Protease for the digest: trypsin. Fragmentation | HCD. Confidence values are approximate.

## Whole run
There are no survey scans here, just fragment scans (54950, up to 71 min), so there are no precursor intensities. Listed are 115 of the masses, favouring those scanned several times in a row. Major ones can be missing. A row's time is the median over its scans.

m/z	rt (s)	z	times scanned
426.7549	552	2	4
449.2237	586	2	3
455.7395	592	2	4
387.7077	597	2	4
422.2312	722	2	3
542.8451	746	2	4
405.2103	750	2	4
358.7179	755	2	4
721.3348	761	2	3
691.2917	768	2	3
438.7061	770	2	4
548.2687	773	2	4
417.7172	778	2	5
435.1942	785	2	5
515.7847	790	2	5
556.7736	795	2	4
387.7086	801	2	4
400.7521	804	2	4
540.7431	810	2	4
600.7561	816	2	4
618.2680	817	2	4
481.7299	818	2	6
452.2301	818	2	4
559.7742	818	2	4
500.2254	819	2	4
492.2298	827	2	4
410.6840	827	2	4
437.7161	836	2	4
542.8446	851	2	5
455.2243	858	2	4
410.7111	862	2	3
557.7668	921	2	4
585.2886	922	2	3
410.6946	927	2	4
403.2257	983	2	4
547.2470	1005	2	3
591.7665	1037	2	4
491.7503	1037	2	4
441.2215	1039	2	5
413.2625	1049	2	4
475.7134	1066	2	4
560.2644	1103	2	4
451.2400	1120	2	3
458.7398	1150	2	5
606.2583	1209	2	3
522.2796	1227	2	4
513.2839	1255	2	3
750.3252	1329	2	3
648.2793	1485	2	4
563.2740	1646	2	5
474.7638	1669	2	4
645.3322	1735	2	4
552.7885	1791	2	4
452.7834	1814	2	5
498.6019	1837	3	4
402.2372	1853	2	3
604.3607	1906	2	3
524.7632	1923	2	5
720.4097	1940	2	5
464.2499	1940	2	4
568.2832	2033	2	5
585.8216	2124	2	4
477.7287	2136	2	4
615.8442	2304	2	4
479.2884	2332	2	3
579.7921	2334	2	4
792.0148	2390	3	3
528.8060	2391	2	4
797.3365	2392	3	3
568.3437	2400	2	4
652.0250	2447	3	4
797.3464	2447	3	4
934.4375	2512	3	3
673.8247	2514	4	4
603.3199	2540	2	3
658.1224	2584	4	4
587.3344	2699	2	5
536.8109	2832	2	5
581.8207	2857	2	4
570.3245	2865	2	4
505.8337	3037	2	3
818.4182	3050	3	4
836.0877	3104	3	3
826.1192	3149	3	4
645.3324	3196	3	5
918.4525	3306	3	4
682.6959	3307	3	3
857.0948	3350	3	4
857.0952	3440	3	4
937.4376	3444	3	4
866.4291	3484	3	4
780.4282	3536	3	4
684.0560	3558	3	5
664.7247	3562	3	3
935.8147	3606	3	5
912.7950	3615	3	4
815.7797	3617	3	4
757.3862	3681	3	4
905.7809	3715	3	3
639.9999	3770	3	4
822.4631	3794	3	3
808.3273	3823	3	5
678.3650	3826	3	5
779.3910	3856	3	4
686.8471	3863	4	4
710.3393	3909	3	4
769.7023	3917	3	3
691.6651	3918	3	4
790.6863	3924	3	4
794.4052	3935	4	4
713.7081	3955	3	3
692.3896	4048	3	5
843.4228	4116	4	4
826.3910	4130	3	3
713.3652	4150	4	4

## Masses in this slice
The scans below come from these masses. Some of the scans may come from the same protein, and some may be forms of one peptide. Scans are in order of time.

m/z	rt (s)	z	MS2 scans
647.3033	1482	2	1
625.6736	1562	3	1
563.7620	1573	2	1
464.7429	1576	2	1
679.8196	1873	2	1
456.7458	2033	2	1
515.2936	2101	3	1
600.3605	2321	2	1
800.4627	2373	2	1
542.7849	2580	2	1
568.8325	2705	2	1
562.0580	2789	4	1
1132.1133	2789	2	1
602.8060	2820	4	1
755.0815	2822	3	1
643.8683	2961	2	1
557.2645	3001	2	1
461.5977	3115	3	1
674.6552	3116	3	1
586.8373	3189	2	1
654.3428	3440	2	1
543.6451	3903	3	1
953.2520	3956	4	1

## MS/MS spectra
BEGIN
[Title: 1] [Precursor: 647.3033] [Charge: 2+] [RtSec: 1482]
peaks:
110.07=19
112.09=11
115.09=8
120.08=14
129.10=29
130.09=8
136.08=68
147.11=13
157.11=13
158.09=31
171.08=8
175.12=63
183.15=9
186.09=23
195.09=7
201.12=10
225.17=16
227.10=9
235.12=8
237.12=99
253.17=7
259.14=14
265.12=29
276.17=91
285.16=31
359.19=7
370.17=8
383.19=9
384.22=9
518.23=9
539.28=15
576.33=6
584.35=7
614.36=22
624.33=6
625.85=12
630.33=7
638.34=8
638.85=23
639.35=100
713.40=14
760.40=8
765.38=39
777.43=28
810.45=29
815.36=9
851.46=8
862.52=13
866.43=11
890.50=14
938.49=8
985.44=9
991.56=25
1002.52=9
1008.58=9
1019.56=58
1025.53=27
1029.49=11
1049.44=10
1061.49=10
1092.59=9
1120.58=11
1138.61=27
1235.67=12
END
Annotation:
* 147.11 = y1
* 539.28 = y4
* 765.38 = y6
* 383.19 = y6++
* 866.43 = y7
* 1029.49 = y8
* 265.12 = b2
* 129.10 = y1-H2O
* 130.09 = y1-NH3
* 359.19 = y3-NH3
* 237.12 = a2
* 518.23 = internal-PEYQ
* 136.08 = Imm-Y
Top hit: TYYTPEYQTK
P(correct): 0.90

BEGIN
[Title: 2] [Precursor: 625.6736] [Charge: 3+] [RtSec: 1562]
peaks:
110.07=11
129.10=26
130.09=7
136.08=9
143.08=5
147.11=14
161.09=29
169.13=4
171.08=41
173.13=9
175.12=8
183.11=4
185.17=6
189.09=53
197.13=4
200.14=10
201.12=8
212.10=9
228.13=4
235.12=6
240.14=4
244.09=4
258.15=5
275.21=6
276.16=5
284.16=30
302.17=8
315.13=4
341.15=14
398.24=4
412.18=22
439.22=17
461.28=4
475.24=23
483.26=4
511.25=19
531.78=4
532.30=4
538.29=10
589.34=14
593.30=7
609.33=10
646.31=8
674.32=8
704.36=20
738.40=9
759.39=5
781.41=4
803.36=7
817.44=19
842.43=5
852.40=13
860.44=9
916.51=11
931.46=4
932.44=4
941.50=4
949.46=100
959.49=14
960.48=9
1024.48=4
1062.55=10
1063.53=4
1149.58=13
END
Annotation:
* 147.11 = y1
* 275.21 = y2
* 461.28 = y4
* 589.34 = y6
* 704.36 = y7
* 817.44 = y8
* 916.51 = y9
* 781.41 = y15++
* 201.12 = b2
* 759.39 = b7
* 860.44 = b8
* 129.10 = y1-H2O
* 130.09 = y1-NH3
* 258.15 = y5-NH3++
* 183.11 = b2-H2O
* 842.43 = b8-H2O
* 941.50 = b9-H2O
* 173.13 = a2
* 244.09 = internal-DGA
* 284.16 = internal-TIS-H2O
* 302.17 = internal-TIS
* 315.13 = internal-GAGE
Top hit: VTISKDDTVVLDGAGEKK
P(correct): 0.99

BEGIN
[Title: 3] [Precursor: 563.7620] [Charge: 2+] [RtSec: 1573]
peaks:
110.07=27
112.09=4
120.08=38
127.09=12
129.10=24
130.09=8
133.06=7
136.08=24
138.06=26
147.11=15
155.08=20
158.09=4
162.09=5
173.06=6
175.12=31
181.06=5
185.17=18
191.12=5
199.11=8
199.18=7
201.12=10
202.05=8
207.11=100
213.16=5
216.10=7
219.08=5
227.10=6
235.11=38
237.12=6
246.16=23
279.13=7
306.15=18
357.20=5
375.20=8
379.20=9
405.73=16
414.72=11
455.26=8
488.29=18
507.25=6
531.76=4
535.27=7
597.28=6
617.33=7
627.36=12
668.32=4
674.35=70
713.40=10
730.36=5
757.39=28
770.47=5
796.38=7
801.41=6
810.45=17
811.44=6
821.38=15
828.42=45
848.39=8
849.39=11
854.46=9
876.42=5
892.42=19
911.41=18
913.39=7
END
Annotation:
* 175.12 = y1
* 246.16 = y2
* 375.20 = y3
* 488.29 = y4
* 617.33 = y5
* 674.35 = y6
* 821.38 = y7
* 892.42 = y8
* 235.11 = b2
* 306.15 = b3
* 158.09 = y1-NH3
* 757.39 = y7-CH4SO
* 828.42 = y8-CH4SO
* 207.11 = a2
* 531.76 = p-CH4SO++
* 219.08 = internal-AM[Oxidation]
* 112.09 = Imm-R-NH3
* 120.08 = Imm-F
Top hit: SFAM[Oxidation]GELEAR
P(correct): 0.99

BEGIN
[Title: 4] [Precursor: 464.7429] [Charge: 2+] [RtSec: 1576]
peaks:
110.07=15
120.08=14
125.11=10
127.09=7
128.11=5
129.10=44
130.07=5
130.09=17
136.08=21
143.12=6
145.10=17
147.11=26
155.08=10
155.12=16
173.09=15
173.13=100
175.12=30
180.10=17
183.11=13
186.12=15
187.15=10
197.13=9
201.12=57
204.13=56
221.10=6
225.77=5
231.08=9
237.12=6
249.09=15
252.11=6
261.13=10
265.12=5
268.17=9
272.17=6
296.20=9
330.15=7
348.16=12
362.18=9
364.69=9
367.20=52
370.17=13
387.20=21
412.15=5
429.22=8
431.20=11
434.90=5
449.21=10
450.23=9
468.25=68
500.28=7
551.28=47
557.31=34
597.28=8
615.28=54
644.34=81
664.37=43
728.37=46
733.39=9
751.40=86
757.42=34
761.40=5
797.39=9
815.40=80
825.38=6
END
Annotation:
* 147.11 = y1
* 204.13 = y2
* 367.20 = y3
* 468.25 = y4
* 615.28 = y5
* 728.37 = y6
* 364.69 = y6++
* 815.40 = y7
* 201.12 = b2
* 129.10 = y1-H2O
* 130.09 = y1-NH3
* 186.12 = y2-H2O
* 450.23 = y4-H2O
* 551.28 = y5-CH4SO
* 597.28 = y5-H2O
* 664.37 = y6-CH4SO
* 751.40 = y7-CH4SO
* 797.39 = y7-H2O
* 183.11 = b2-H2O
* 296.20 = b3-H2O
* 173.13 = a2
* 221.10 = internal-M[Oxidation]T-CO
* 231.08 = internal-M[Oxidation]T-H2O
* 237.12 = internal-TY-CO
* 249.09 = internal-M[Oxidation]T
* 261.13 = internal-LM[Oxidation]
* 265.12 = internal-TY
* 330.15 = internal-SLM[Oxidation]-H2O
* 348.16 = internal-SLM[Oxidation]
* 362.18 = internal-LM[Oxidation]T
* 412.15 = internal-M[Oxidation]TY
* 449.21 = internal-SLM[Oxidation]T
* 136.08 = Imm-Y
Top hit: LSLM[Oxidation]TYGK
P(correct): 0.99

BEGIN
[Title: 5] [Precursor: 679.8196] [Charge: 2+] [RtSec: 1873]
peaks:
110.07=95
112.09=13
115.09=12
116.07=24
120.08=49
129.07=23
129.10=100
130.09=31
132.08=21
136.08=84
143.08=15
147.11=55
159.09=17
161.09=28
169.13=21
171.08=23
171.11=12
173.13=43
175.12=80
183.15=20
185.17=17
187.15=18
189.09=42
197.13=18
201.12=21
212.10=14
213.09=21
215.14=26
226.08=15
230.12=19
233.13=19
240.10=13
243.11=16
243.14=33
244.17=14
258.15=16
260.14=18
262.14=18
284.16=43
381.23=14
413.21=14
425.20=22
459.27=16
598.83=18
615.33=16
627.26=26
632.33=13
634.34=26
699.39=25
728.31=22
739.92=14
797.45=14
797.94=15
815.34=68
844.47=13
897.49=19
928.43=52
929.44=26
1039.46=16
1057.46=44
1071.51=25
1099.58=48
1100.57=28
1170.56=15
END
Annotation:
* 147.11 = y1
* 262.14 = y2
* 425.20 = y3
* 627.26 = y5
* 728.31 = y6
* 815.34 = y7
* 928.43 = y8
* 1057.46 = y9
* 1170.56 = y10
* 189.09 = b2
* 129.10 = y1-H2O
* 130.09 = y1-NH3
* 1039.46 = y9-H2O
* 171.08 = b2-H2O
* 284.16 = b3-H2O
* 413.21 = b4-H2O
* 161.09 = a2
* 136.08 = Imm-Y
Top hit: STIELSTSDYDK
P(correct): 0.99

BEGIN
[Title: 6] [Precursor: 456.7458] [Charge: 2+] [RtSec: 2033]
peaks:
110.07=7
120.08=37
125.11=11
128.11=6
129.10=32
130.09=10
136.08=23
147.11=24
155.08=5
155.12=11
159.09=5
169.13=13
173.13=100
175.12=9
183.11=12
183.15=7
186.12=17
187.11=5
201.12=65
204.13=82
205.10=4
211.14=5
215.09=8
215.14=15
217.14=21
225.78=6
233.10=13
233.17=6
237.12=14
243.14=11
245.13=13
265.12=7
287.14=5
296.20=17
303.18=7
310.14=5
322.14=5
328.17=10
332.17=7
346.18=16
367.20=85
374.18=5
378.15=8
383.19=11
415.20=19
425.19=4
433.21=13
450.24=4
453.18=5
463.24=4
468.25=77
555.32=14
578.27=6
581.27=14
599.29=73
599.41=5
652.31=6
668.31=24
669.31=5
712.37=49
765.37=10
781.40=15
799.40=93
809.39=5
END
Relative to scan 4, the neutral mass is about 15.99 Da lighter. Shared peaks include scan 4's b2, y1, y2, y3 and y4. Shifted by that mass: scan 4's y5 to 599.29, y6 to 712.37, y7 to 799.40.
Annotation:
* 147.11 = y1
* 204.13 = y2
* 367.20 = y3
* 468.25 = y4
* 599.29 = y5
* 712.37 = y6
* 799.40 = y7
* 201.12 = b2
* 129.10 = y1-H2O
* 130.09 = y1-NH3
* 186.12 = y2-H2O
* 187.11 = y2-NH3
* 450.24 = y4-H2O
* 581.27 = y5-H2O
* 781.40 = y7-H2O
* 183.11 = b2-H2O
* 296.20 = b3-H2O
* 173.13 = a2
* 205.10 = internal-MT-CO
* 215.09 = internal-MT-H2O
* 217.14 = internal-LM-CO
* 233.10 = internal-MT
* 237.12 = internal-TY-CO
* 245.13 = internal-LM
* 265.12 = internal-TY
* 322.14 = internal-TYG
* 328.17 = internal-LMT-H2O
* 332.17 = internal-SLM
* 346.18 = internal-LMT
* 433.21 = internal-SLMT
* 453.18 = internal-MTYG
* 136.08 = Imm-Y
Top hit: LSLMTYGK
P(correct): 0.99

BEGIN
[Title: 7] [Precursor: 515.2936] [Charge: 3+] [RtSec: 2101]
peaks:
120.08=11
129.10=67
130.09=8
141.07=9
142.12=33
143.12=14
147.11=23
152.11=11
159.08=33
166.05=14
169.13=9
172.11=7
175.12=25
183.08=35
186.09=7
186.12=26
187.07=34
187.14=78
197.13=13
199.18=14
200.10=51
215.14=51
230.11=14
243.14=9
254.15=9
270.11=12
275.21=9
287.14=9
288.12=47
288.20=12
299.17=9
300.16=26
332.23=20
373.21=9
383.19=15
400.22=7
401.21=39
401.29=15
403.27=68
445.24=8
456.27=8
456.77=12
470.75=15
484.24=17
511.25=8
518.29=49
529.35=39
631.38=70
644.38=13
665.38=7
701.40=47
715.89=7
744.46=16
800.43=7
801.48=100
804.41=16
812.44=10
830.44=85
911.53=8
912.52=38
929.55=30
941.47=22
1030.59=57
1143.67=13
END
Annotation:
* 147.11 = y1
* 275.21 = y2
* 332.23 = y3
* 403.27 = y4
* 518.29 = y5
* 631.38 = y6
* 744.46 = y7
* 801.48 = y8
* 929.55 = y9
* 1030.59 = y10
* 1143.67 = y11
* 665.38 = y13++
* 715.89 = y14++
* 215.14 = b2
* 401.21 = b4
* 800.43 = b8
* 129.10 = y1-H2O
* 130.09 = y1-NH3
* 911.53 = y9-H2O
* 912.52 = y9-NH3
* 456.27 = y9-H2O++
* 456.77 = y9-NH3++
* 197.13 = b2-H2O
* 254.15 = b3-H2O
* 383.19 = b4-H2O
* 187.14 = a2
* 373.21 = a4
* 141.07 = internal-TG-H2O
* 159.08 = internal-TG
* 186.09 = internal-QG
* 186.12 = internal-GK
* 187.07 = internal-GE
* 230.11 = internal-TQ
* 243.14 = internal-EL
* 270.11 = internal-TGE-H2O
* 287.14 = internal-TQG
* 288.12 = internal-TGE
* 299.17 = internal-QGI
* 300.16 = internal-GEL
* 400.22 = internal-LTQG
Top hit: ITGELTQGILDAGKK
P(correct): 0.99

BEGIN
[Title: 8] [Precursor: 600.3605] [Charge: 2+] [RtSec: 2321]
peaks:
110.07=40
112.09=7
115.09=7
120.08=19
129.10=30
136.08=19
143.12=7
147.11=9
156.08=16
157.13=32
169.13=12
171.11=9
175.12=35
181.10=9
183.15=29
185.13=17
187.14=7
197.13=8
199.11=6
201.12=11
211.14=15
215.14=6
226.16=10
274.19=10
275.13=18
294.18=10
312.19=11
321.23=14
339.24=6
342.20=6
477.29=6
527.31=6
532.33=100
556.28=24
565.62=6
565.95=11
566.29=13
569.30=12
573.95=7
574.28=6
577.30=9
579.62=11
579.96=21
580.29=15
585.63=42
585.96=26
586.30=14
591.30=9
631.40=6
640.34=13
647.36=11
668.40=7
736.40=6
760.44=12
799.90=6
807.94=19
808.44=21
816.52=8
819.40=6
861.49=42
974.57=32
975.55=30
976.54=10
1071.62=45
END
Annotation:
* 175.12 = y1
* 532.33 = y4
* 647.36 = y5
* 760.44 = y6
* 861.49 = y7
* 974.57 = y8
* 1071.62 = y9
* 226.16 = b2
* 339.24 = b3
* 668.40 = b6
* 527.31 = y9-H2O++
* 321.23 = b3-H2O
* 294.18 = internal-PLT-H2O
* 312.19 = internal-PLT
* 112.09 = Imm-R-NH3
* 120.08 = Imm-F
Top hit: KPLTIDPIFR
P(correct): 0.99

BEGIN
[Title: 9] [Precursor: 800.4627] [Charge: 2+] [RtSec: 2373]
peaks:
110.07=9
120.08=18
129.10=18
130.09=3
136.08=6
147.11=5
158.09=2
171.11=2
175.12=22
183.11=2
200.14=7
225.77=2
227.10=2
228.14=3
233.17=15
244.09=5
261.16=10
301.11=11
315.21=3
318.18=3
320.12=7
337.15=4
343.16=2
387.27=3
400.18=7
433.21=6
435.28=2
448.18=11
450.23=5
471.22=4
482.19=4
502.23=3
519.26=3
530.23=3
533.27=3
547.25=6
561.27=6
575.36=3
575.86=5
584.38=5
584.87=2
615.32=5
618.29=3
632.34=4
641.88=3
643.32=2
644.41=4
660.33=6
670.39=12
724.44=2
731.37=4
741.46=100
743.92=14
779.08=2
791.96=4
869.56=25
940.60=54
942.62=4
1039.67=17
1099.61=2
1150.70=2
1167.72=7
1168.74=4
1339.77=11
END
Annotation:
* 175.12 = y1
* 387.27 = y3
* 644.41 = y6
* 741.46 = y7
* 869.56 = y8
* 435.28 = y8++
* 940.60 = y9
* 1039.67 = y10
* 1167.72 = y11
* 641.88 = y12++
* 1339.77 = y13
* 670.39 = y13++
* 743.92 = y14++
* 261.16 = b2
* 318.18 = b3
* 433.21 = b4
* 561.27 = b5
* 660.33 = b6
* 731.37 = b7
* 158.09 = y1-NH3
* 724.44 = y7-NH3
* 1150.70 = y11-NH3
* 575.36 = y11-H2O++
* 233.17 = a2
* 533.27 = a5
* 632.34 = a6
* 171.11 = internal-VA
* 200.14 = internal-AK
* 228.14 = internal-QV
* 244.09 = internal-DQ
* 301.11 = internal-GDQ
* 320.12 = internal-FGD
* 343.16 = internal-DQV
* 400.18 = internal-GDQV
* 448.18 = internal-FGDQ
* 120.08 = Imm-F
Top hit: IFGDQVAKPGSIIVR
P(correct): 0.99

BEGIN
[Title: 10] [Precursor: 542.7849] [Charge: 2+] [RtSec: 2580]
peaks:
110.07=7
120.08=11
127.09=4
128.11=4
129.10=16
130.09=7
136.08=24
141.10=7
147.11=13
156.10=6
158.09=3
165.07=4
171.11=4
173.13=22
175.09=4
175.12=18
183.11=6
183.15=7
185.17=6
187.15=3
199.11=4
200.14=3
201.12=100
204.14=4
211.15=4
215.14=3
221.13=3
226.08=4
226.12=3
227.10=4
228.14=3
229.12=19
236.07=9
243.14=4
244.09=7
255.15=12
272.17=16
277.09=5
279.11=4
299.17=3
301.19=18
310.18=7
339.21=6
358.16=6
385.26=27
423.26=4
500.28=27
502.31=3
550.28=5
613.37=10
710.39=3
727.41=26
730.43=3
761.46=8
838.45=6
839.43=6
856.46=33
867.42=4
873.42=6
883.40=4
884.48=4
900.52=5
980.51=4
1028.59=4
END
Annotation:
* 175.12 = y1
* 272.17 = y2
* 385.26 = y3
* 500.28 = y4
* 613.37 = y5
* 727.41 = y6
* 856.46 = y7
* 229.12 = b2
* 358.16 = b3
* 158.09 = y1-NH3
* 255.15 = y2-NH3
* 710.39 = y6-NH3
* 838.45 = y7-H2O
* 839.43 = y7-NH3
* 201.12 = a2
* 183.15 = internal-LP-CO
* 200.14 = internal-NI-CO
* 211.15 = internal-LP
* 215.14 = internal-IE-CO
* 226.08 = internal-EN-H2O
* 228.14 = internal-NI
* 243.14 = internal-IE
* 244.09 = internal-EN
Top hit: DIENIDLPR
P(correct): 0.99

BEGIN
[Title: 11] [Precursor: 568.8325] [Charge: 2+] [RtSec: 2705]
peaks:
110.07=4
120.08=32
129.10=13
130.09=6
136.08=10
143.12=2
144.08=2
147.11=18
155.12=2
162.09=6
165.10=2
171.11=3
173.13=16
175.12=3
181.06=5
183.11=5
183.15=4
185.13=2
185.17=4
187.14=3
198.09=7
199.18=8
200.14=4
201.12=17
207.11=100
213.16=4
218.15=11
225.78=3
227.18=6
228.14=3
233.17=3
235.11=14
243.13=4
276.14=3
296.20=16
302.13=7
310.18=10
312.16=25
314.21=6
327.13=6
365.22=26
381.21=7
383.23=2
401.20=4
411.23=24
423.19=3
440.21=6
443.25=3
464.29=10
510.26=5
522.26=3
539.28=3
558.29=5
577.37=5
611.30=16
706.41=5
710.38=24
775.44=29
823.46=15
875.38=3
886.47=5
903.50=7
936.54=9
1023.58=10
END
Annotation:
* 147.11 = y1
* 310.18 = y2
* 381.21 = y3
* 510.26 = y4
* 611.30 = y5
* 710.38 = y6
* 823.46 = y7
* 936.54 = y8
* 1023.58 = y9
* 201.12 = b2
* 314.21 = b3
* 129.10 = y1-H2O
* 130.09 = y1-NH3
* 183.11 = b2-H2O
* 296.20 = b3-H2O
* 173.13 = a2
* 302.13 = internal-TEA
* 401.20 = internal-VTEA
* 443.25 = internal-LVTE
* 136.08 = Imm-Y
Top hit: LSLLVTEAYK
P(correct): 0.99

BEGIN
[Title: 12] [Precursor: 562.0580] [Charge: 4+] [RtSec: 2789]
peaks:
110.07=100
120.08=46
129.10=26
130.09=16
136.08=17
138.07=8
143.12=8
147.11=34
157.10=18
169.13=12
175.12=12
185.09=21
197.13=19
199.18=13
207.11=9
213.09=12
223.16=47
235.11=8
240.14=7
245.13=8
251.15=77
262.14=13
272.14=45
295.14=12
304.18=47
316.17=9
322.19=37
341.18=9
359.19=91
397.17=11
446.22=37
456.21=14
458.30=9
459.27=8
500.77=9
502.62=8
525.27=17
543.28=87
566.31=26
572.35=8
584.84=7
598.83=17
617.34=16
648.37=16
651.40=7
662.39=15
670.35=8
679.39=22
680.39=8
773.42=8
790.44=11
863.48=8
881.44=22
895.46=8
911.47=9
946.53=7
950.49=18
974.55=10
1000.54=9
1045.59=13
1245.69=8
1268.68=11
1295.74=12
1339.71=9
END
Annotation:
* 147.11 = y1
* 262.14 = y2
* 359.19 = y3
* 446.22 = y4
* 543.28 = y5
* 272.14 = y5++
* 950.49 = y10
* 1245.69 = y13
* 251.15 = b2
* 322.19 = b3
* 566.31 = b5
* 679.39 = b6
* 863.48 = b8
* 1000.54 = b9
* 500.77 = b9++
* 598.83 = b11++
* 1295.74 = b12
* 648.37 = b12++
* 129.10 = y1-H2O
* 130.09 = y1-NH3
* 341.18 = y3-H2O
* 525.27 = y5-H2O
* 1045.59 = y21-H2O++
* 304.18 = b3-H2O
* 223.16 = a2
* 651.40 = a6
* 157.10 = internal-PS-CO
* 169.13 = internal-PV-CO
* 185.09 = internal-PS
* 197.13 = internal-PV
* 213.09 = internal-PD
* 245.13 = internal-PF
* 295.14 = internal-PT[Dehydrated]GG
* 316.17 = internal-APF
* 397.17 = internal-PSPD
* 617.34 = internal-PSHPVV
* 110.07 = Imm-H
* 120.08 = Imm-F
Top hit: HLAPFLPSHPVVPT[Dehydrated]GGIPSPDK
P(correct): 0.85

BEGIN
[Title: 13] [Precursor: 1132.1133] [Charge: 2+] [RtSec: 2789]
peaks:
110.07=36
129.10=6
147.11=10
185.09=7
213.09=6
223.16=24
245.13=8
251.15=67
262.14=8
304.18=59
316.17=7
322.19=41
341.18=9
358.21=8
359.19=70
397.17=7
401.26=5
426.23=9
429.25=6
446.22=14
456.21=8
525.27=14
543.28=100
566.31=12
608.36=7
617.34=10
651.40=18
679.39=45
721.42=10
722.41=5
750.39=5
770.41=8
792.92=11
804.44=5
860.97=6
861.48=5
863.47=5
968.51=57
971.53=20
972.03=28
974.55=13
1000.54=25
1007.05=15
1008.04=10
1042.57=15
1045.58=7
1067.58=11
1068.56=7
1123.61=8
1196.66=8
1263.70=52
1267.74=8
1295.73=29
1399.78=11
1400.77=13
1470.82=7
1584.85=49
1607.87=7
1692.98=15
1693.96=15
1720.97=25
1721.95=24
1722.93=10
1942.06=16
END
Relative to scan 12, this peptide measures about 18.01 Da heavier. Recurring here: that scan's b8, b9, b12, y1, y2, y3, y4 and y5. Shifted by that mass: that scan's y10 to 968.51, y13 to 1263.70.
Annotation:
* 147.11 = y1
* 262.14 = y2
* 359.19 = y3
* 446.22 = y4
* 543.28 = y5
* 770.41 = y8
* 968.51 = y10
* 1067.58 = y11
* 1263.70 = y13
* 1584.85 = y16
* 792.92 = y16++
* 1942.06 = y19
* 971.53 = y19++
* 1007.05 = y20++
* 251.15 = b2
* 322.19 = b3
* 566.31 = b5
* 679.39 = b6
* 863.47 = b8
* 1000.54 = b9
* 1196.66 = b11
* 1295.73 = b12
* 1607.87 = b16
* 804.44 = b16++
* 1720.97 = b17
* 129.10 = y1-H2O
* 341.18 = y3-H2O
* 525.27 = y5-H2O
* 304.18 = b3-H2O
* 223.16 = a2
* 651.40 = a6
* 1267.74 = a12
* 1123.61 = p-NH3++
* 185.09 = internal-PS
* 213.09 = internal-PD
* 245.13 = internal-PF
* 316.17 = internal-APF
* 358.21 = internal-PFL
* 397.17 = internal-PSPD
* 426.23 = internal-PTGGI
* 429.25 = internal-LAPF
* 617.34 = internal-PSHPVV
* 110.07 = Imm-H
* 972.03 = y19++ 13C
Top hit: HLAPFLPSHPVVPTGGIPSPDK
P(correct): 0.99

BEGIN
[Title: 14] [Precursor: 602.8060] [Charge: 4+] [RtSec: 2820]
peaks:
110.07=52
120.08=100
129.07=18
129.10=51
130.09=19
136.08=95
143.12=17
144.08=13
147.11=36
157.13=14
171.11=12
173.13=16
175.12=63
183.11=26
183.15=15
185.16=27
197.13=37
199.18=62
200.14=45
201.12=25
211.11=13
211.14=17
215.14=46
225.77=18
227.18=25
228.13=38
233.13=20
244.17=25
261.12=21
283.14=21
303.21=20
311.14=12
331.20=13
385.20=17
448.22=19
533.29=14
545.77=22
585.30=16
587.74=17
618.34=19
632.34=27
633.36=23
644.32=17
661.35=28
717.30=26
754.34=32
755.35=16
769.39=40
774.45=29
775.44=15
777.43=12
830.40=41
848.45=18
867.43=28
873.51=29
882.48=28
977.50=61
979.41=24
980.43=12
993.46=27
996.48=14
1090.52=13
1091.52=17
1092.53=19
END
Annotation:
* 175.12 = y1
* 303.21 = y2
* 632.34 = y5
* 769.39 = y6
* 385.20 = y6++
* 882.48 = y7
* 633.36 = y11++
* 754.34 = b6-H2O
* 867.43 = b7-H2O
* 996.48 = b8-H2O
* 755.35 = b13-NH3++
* 215.14 = a2
* 110.07 = Imm-H
Top hit: EIEDRELEEAQALLHEAEKR
P(correct): 0.90

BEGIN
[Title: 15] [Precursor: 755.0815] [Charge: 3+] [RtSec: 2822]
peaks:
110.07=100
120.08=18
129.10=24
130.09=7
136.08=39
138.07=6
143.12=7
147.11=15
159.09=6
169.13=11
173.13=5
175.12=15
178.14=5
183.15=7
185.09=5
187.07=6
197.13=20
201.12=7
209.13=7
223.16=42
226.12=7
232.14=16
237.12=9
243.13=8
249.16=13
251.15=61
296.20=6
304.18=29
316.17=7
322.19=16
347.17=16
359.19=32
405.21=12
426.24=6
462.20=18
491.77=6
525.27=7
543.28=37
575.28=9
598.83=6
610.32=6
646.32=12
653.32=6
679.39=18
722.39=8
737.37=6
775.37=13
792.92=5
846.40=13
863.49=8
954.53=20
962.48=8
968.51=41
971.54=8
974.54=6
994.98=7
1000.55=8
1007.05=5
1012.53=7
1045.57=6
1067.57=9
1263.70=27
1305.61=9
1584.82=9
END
Same neutral mass as scan 13, at another charge. Recurring here: that scan's y5, y10, y11, y13, y16, y16++, y19++ and y20++.
Annotation:
* 147.11 = y1
* 359.19 = y3
* 543.28 = y5
* 968.51 = y10
* 1067.57 = y11
* 1263.70 = y13
* 1584.82 = y16
* 792.92 = y16++
* 971.54 = y19++
* 1007.05 = y20++
* 251.15 = b2
* 322.19 = b3
* 679.39 = b6
* 863.49 = b8
* 1000.55 = b9
* 598.83 = b11++
* 129.10 = y1-H2O
* 130.09 = y1-NH3
* 525.27 = y5-H2O
* 304.18 = b3-H2O
* 491.77 = b9-H2O++
* 223.16 = a2
* 169.13 = internal-PV-CO
* 185.09 = internal-PS
* 197.13 = internal-PV
* 296.20 = internal-PVV
* 316.17 = internal-APF
* 426.24 = internal-PTGGI
* 110.07 = Imm-H
* 120.08 = Imm-F
Top hit: HLAPFLPSHPVVPTGGIPSPDK
P(correct): 0.90

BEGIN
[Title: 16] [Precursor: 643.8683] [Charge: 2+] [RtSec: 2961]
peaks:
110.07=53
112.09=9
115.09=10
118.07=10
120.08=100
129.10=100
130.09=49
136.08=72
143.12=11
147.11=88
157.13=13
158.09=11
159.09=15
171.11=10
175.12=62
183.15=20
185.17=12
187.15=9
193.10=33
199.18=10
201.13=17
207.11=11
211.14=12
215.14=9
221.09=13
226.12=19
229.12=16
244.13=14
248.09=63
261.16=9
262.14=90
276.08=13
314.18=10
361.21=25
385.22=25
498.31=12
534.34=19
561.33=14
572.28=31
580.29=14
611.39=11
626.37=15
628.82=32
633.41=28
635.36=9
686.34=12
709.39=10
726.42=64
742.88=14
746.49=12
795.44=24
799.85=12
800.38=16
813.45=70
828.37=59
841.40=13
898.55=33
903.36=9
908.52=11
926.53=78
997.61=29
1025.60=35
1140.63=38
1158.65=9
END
Annotation:
* 147.11 = y1
* 262.14 = y2
* 361.21 = y3
* 561.33 = y5
* 385.22 = b3
* 611.39 = b5
* 726.42 = b6
* 813.45 = b7
* 926.53 = b8
* 1025.60 = b9
* 1140.63 = b10
* 129.10 = y1-H2O
* 130.09 = y1-NH3
* 244.13 = y2-H2O
* 709.39 = b6-NH3
* 795.44 = b7-H2O
* 908.52 = b8-H2O
* 997.61 = a9
* 635.36 = p-NH3++
* 112.09 = Imm-R-NH3
Top hit: RIDLLDSLVDK
P(correct): 0.99

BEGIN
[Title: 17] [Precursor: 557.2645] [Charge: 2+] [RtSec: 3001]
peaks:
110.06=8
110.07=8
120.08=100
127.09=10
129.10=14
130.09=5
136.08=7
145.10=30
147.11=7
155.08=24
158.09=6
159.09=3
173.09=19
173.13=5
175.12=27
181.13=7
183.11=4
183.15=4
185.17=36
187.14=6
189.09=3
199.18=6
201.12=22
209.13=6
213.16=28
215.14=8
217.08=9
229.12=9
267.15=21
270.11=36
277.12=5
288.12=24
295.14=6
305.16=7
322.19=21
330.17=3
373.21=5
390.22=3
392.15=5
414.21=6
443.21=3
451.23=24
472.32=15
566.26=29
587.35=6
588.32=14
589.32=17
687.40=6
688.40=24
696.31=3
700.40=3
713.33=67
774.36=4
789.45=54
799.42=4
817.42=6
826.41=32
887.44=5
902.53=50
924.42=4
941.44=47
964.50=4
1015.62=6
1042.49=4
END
Annotation:
* 175.12 = y1
* 322.19 = y2
* 451.23 = y3
* 566.26 = y4
* 713.33 = y5
* 826.41 = y6
* 941.44 = y7
* 1042.49 = y8
* 173.09 = b2
* 288.12 = b3
* 158.09 = y1-NH3
* 305.16 = y2-NH3
* 924.42 = y7-NH3
* 155.08 = b2-H2O
* 270.11 = b3-H2O
* 145.10 = a2
* 189.09 = internal-TD-CO
* 201.12 = internal-DL-CO
* 217.08 = internal-TD
* 229.12 = internal-DL
* 277.12 = internal-EF
* 330.17 = internal-TDL
* 392.15 = internal-FDE
* 120.08 = Imm-F
Top hit: ATDLFDEFR
P(correct): 0.99
Looks chimeric with: VLITTDLLAR, 2+, precursor 557.84. Ions: b2 213.16, y4 472.32, y5 587.35, y6 688.40, y7 789.45, y8 902.53, y9 1015.62

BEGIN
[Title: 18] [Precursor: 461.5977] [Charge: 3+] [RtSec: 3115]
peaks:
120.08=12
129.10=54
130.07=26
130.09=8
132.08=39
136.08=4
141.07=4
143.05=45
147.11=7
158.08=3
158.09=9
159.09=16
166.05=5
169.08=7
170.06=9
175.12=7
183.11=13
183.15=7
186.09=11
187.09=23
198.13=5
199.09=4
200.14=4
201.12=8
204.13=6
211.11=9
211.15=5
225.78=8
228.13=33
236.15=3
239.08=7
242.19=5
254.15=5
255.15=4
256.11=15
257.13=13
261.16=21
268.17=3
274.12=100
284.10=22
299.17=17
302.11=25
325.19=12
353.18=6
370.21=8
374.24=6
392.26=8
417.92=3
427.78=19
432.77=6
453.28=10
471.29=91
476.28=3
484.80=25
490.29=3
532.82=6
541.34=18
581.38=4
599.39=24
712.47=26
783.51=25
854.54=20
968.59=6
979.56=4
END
Annotation:
* 147.11 = y1
* 204.13 = y2
* 261.16 = y3
* 374.24 = y4
* 471.29 = y5
* 236.15 = y5++
* 599.39 = y6
* 712.47 = y7
* 783.51 = y8
* 392.26 = y8++
* 854.54 = y9
* 427.78 = y9++
* 968.59 = y10
* 484.80 = y10++
* 541.34 = y11++
* 302.11 = b2
* 129.10 = y1-H2O
* 130.09 = y1-NH3
* 476.28 = y10-NH3++
* 532.82 = y11-NH3++
* 284.10 = b2-H2O
* 274.12 = a2
* 158.09 = internal-NA-CO
* 183.15 = internal-PL-CO
* 186.09 = internal-NA
* 200.14 = internal-LN-CO
* 211.15 = internal-PL
* 228.13 = internal-LN
* 242.19 = internal-LK
* 257.13 = internal-NAA
* 268.17 = internal-PLG
* 299.17 = internal-LNA
* 325.19 = internal-PLGG
* 370.21 = internal-LNAA
* 159.09 = Imm-W
Top hit: DWLNAALKPLGGK
P(correct): 0.99

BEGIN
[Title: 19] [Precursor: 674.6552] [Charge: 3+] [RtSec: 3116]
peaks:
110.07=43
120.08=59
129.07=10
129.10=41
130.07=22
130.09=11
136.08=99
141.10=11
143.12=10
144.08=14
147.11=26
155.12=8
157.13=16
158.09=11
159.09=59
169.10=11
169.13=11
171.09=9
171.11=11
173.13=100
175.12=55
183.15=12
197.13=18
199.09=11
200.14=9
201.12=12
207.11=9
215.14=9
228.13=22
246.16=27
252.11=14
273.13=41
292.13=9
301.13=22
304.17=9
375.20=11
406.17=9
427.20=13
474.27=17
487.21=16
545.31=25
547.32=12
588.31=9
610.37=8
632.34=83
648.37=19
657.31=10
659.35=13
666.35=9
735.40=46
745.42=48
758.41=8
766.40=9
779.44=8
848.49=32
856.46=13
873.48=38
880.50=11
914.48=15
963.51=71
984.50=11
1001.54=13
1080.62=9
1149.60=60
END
Annotation:
* 175.12 = y1
* 246.16 = y2
* 375.20 = y3
* 474.27 = y4
* 545.31 = y5
* 632.34 = y6
* 745.42 = y7
* 873.48 = y8
* 1001.54 = y9
* 301.13 = b2
* 487.21 = b3
* 158.09 = y1-NH3
* 856.46 = y8-NH3
* 984.50 = y9-NH3
* 666.35 = y12-H2O++
* 273.13 = a2
* 406.17 = internal-NYQ
* 136.08 = Imm-Y
* 159.09 = Imm-W
Top hit: NWWEGANYQQLSAVEAR
P(correct): 0.99

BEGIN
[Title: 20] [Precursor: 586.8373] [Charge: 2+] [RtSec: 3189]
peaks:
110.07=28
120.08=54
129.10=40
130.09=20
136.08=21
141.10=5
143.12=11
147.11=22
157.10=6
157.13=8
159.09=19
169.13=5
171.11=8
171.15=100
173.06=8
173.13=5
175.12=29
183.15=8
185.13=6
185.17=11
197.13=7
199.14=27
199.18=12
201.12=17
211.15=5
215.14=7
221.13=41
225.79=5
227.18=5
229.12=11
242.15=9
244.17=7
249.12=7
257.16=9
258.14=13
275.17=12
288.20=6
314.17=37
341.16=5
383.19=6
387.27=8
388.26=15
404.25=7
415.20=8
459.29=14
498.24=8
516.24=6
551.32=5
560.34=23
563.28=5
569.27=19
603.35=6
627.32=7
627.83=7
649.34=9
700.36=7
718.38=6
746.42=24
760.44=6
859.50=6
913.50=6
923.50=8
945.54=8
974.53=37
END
Annotation:
* 147.11 = y1
* 275.17 = y2
* 388.26 = y3
* 459.29 = y4
* 560.34 = y5
* 746.42 = y6
* 859.50 = y7
* 974.53 = y8
* 199.14 = b2
* 314.17 = b3
* 129.10 = y1-H2O
* 130.09 = y1-NH3
* 257.16 = y2-H2O
* 258.14 = y2-NH3
* 171.15 = a2
* 157.13 = internal-AL-CO
* 185.13 = internal-AL
* 201.12 = internal-DL-CO
* 229.12 = internal-DL
* 242.15 = internal-LQ
* 415.20 = internal-DLW
* 516.24 = internal-DLWT
* 159.09 = Imm-W
Top hit: VVDLWTALQK
P(correct): 0.99

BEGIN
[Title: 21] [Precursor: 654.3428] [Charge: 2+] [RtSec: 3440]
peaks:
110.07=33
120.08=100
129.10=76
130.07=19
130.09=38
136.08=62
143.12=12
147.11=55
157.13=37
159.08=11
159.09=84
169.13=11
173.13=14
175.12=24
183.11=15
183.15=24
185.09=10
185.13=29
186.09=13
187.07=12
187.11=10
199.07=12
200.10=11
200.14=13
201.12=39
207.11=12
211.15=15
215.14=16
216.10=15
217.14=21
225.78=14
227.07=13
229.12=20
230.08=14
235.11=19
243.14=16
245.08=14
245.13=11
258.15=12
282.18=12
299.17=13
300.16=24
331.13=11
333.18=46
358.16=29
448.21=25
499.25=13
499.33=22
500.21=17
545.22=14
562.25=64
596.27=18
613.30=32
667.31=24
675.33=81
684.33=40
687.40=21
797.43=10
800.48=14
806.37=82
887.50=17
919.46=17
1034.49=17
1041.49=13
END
Annotation:
* 147.11 = y1
* 499.33 = y5
* 687.40 = y7
* 800.48 = y8
* 887.50 = y9
* 235.11 = b2
* 129.10 = y1-H2O
* 130.09 = y1-NH3
* 200.14 = y2-H2O
* 201.12 = y2-NH3
* 207.11 = a2
* 258.15 = internal-SLG
* 282.18 = internal-PIA
* 120.08 = Imm-F
* 159.09 = Imm-W
Top hit: FSWSLGMPIAAK
P(correct): 0.99

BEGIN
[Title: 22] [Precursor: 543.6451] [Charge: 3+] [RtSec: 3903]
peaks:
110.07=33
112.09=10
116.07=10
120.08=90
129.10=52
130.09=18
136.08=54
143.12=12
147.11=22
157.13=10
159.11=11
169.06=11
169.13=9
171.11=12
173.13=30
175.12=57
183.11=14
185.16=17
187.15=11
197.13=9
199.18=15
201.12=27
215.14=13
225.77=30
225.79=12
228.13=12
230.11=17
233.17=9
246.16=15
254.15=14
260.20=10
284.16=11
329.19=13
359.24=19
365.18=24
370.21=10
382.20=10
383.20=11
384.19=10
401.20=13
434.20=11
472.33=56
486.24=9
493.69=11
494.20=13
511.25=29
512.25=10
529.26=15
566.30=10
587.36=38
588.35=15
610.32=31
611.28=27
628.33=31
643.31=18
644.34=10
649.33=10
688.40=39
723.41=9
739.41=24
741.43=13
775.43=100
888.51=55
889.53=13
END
Annotation:
* 175.12 = y1
* 246.16 = y2
* 359.24 = y3
* 472.33 = y4
* 587.36 = y5
* 688.40 = y6
* 775.43 = y7
* 888.51 = y8
* 401.20 = b4
* 529.26 = b5
* 628.33 = b6
* 741.43 = b7
* 169.06 = b2-H2O
* 383.20 = b4-H2O
* 511.25 = b5-H2O
* 610.32 = b6-H2O
* 723.41 = b7-H2O
* 112.09 = Imm-R-NH3
Top hit: EGLTQVLISTDLLAR
P(correct): 0.99

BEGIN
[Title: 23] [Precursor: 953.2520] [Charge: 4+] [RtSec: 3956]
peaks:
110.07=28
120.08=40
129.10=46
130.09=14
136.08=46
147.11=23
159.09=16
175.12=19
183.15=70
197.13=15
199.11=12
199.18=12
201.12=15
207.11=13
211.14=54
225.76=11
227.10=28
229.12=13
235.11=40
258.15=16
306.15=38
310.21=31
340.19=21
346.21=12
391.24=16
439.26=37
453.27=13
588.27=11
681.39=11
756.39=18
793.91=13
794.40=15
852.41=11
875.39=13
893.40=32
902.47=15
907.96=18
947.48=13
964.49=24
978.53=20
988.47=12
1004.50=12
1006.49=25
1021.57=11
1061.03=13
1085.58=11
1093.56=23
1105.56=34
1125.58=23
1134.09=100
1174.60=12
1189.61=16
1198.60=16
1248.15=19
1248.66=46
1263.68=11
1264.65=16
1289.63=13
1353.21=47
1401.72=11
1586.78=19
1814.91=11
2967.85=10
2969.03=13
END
Annotation:
* 147.11 = y1
* 346.21 = y3
* 978.53 = y8
* 1093.56 = y9
* 1263.68 = y11
* 1586.78 = y14
* 793.91 = y14++
* 1814.91 = y16
* 907.96 = y16++
* 964.49 = y17++
* 1085.58 = y19++
* 1134.09 = y20++
* 756.39 = y20+++
* 1198.60 = y21++
* 1248.15 = y22++
* 1353.21 = y24++
* 902.47 = y24+++
* 235.11 = b2
* 306.15 = b3
* 893.40 = b9
* 1006.49 = b10
* 1105.56 = b11
* 129.10 = y1-H2O
* 130.09 = y1-NH3
* 258.15 = y2-NH3
* 1189.61 = y10-NH3
* 1125.58 = y20-NH3++
* 875.39 = b9-H2O
* 988.47 = b10-H2O
* 207.11 = a2
* 183.15 = internal-PI-CO
* 197.13 = internal-VP
* 199.11 = internal-EP-CO
* 201.12 = internal-IS
* 211.14 = internal-PI
* 227.10 = internal-EP
* 229.12 = internal-VE
* 310.21 = internal-LVP
* 340.19 = internal-PEI
* 439.26 = internal-PIVE
* 453.27 = internal-PEIL
* 681.39 = internal-PEILLD
* 110.07 = Imm-H
* 120.08 = Imm-F
* 136.08 = Imm-Y
* 1248.66 = y22++ 13C
Top hit: YAAISQDSGLVPIVEPEILLDGEHGIDRTFEVAQK
P(correct): 0.90

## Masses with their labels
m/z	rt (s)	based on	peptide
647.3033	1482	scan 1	TYYTPEYQTK
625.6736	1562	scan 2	VTISKDDTVVLDGAGEKK
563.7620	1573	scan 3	SFAM[Oxidation]GELEAR
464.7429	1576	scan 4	LSLM[Oxidation]TYGK
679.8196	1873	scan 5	STIELSTSDYDK
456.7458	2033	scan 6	LSLMTYGK
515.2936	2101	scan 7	ITGELTQGILDAGKK
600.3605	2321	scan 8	KPLTIDPIFR
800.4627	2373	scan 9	IFGDQVAKPGSIIVR
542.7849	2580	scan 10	DIENIDLPR
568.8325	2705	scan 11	LSLLVTEAYK
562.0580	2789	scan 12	HLAPFLPSHPVVPT[Dehydrated]GGIPSPDK
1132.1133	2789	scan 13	HLAPFLPSHPVVPTGGIPSPDK
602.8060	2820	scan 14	EIEDRELEEAQALLHEAEKR
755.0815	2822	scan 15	HLAPFLPSHPVVPTGGIPSPDK
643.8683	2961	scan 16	RIDLLDSLVDK
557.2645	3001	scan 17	ATDLFDEFR
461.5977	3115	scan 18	DWLNAALKPLGGK
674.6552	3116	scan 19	NWWEGANYQQLSAVEAR
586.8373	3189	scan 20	VVDLWTALQK
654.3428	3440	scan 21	FSWSLGMPIAAK
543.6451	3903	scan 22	EGLTQVLISTDLLAR
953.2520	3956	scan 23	YAAISQDSGLVPIVEPEILLDGEHGIDRTFEVAQK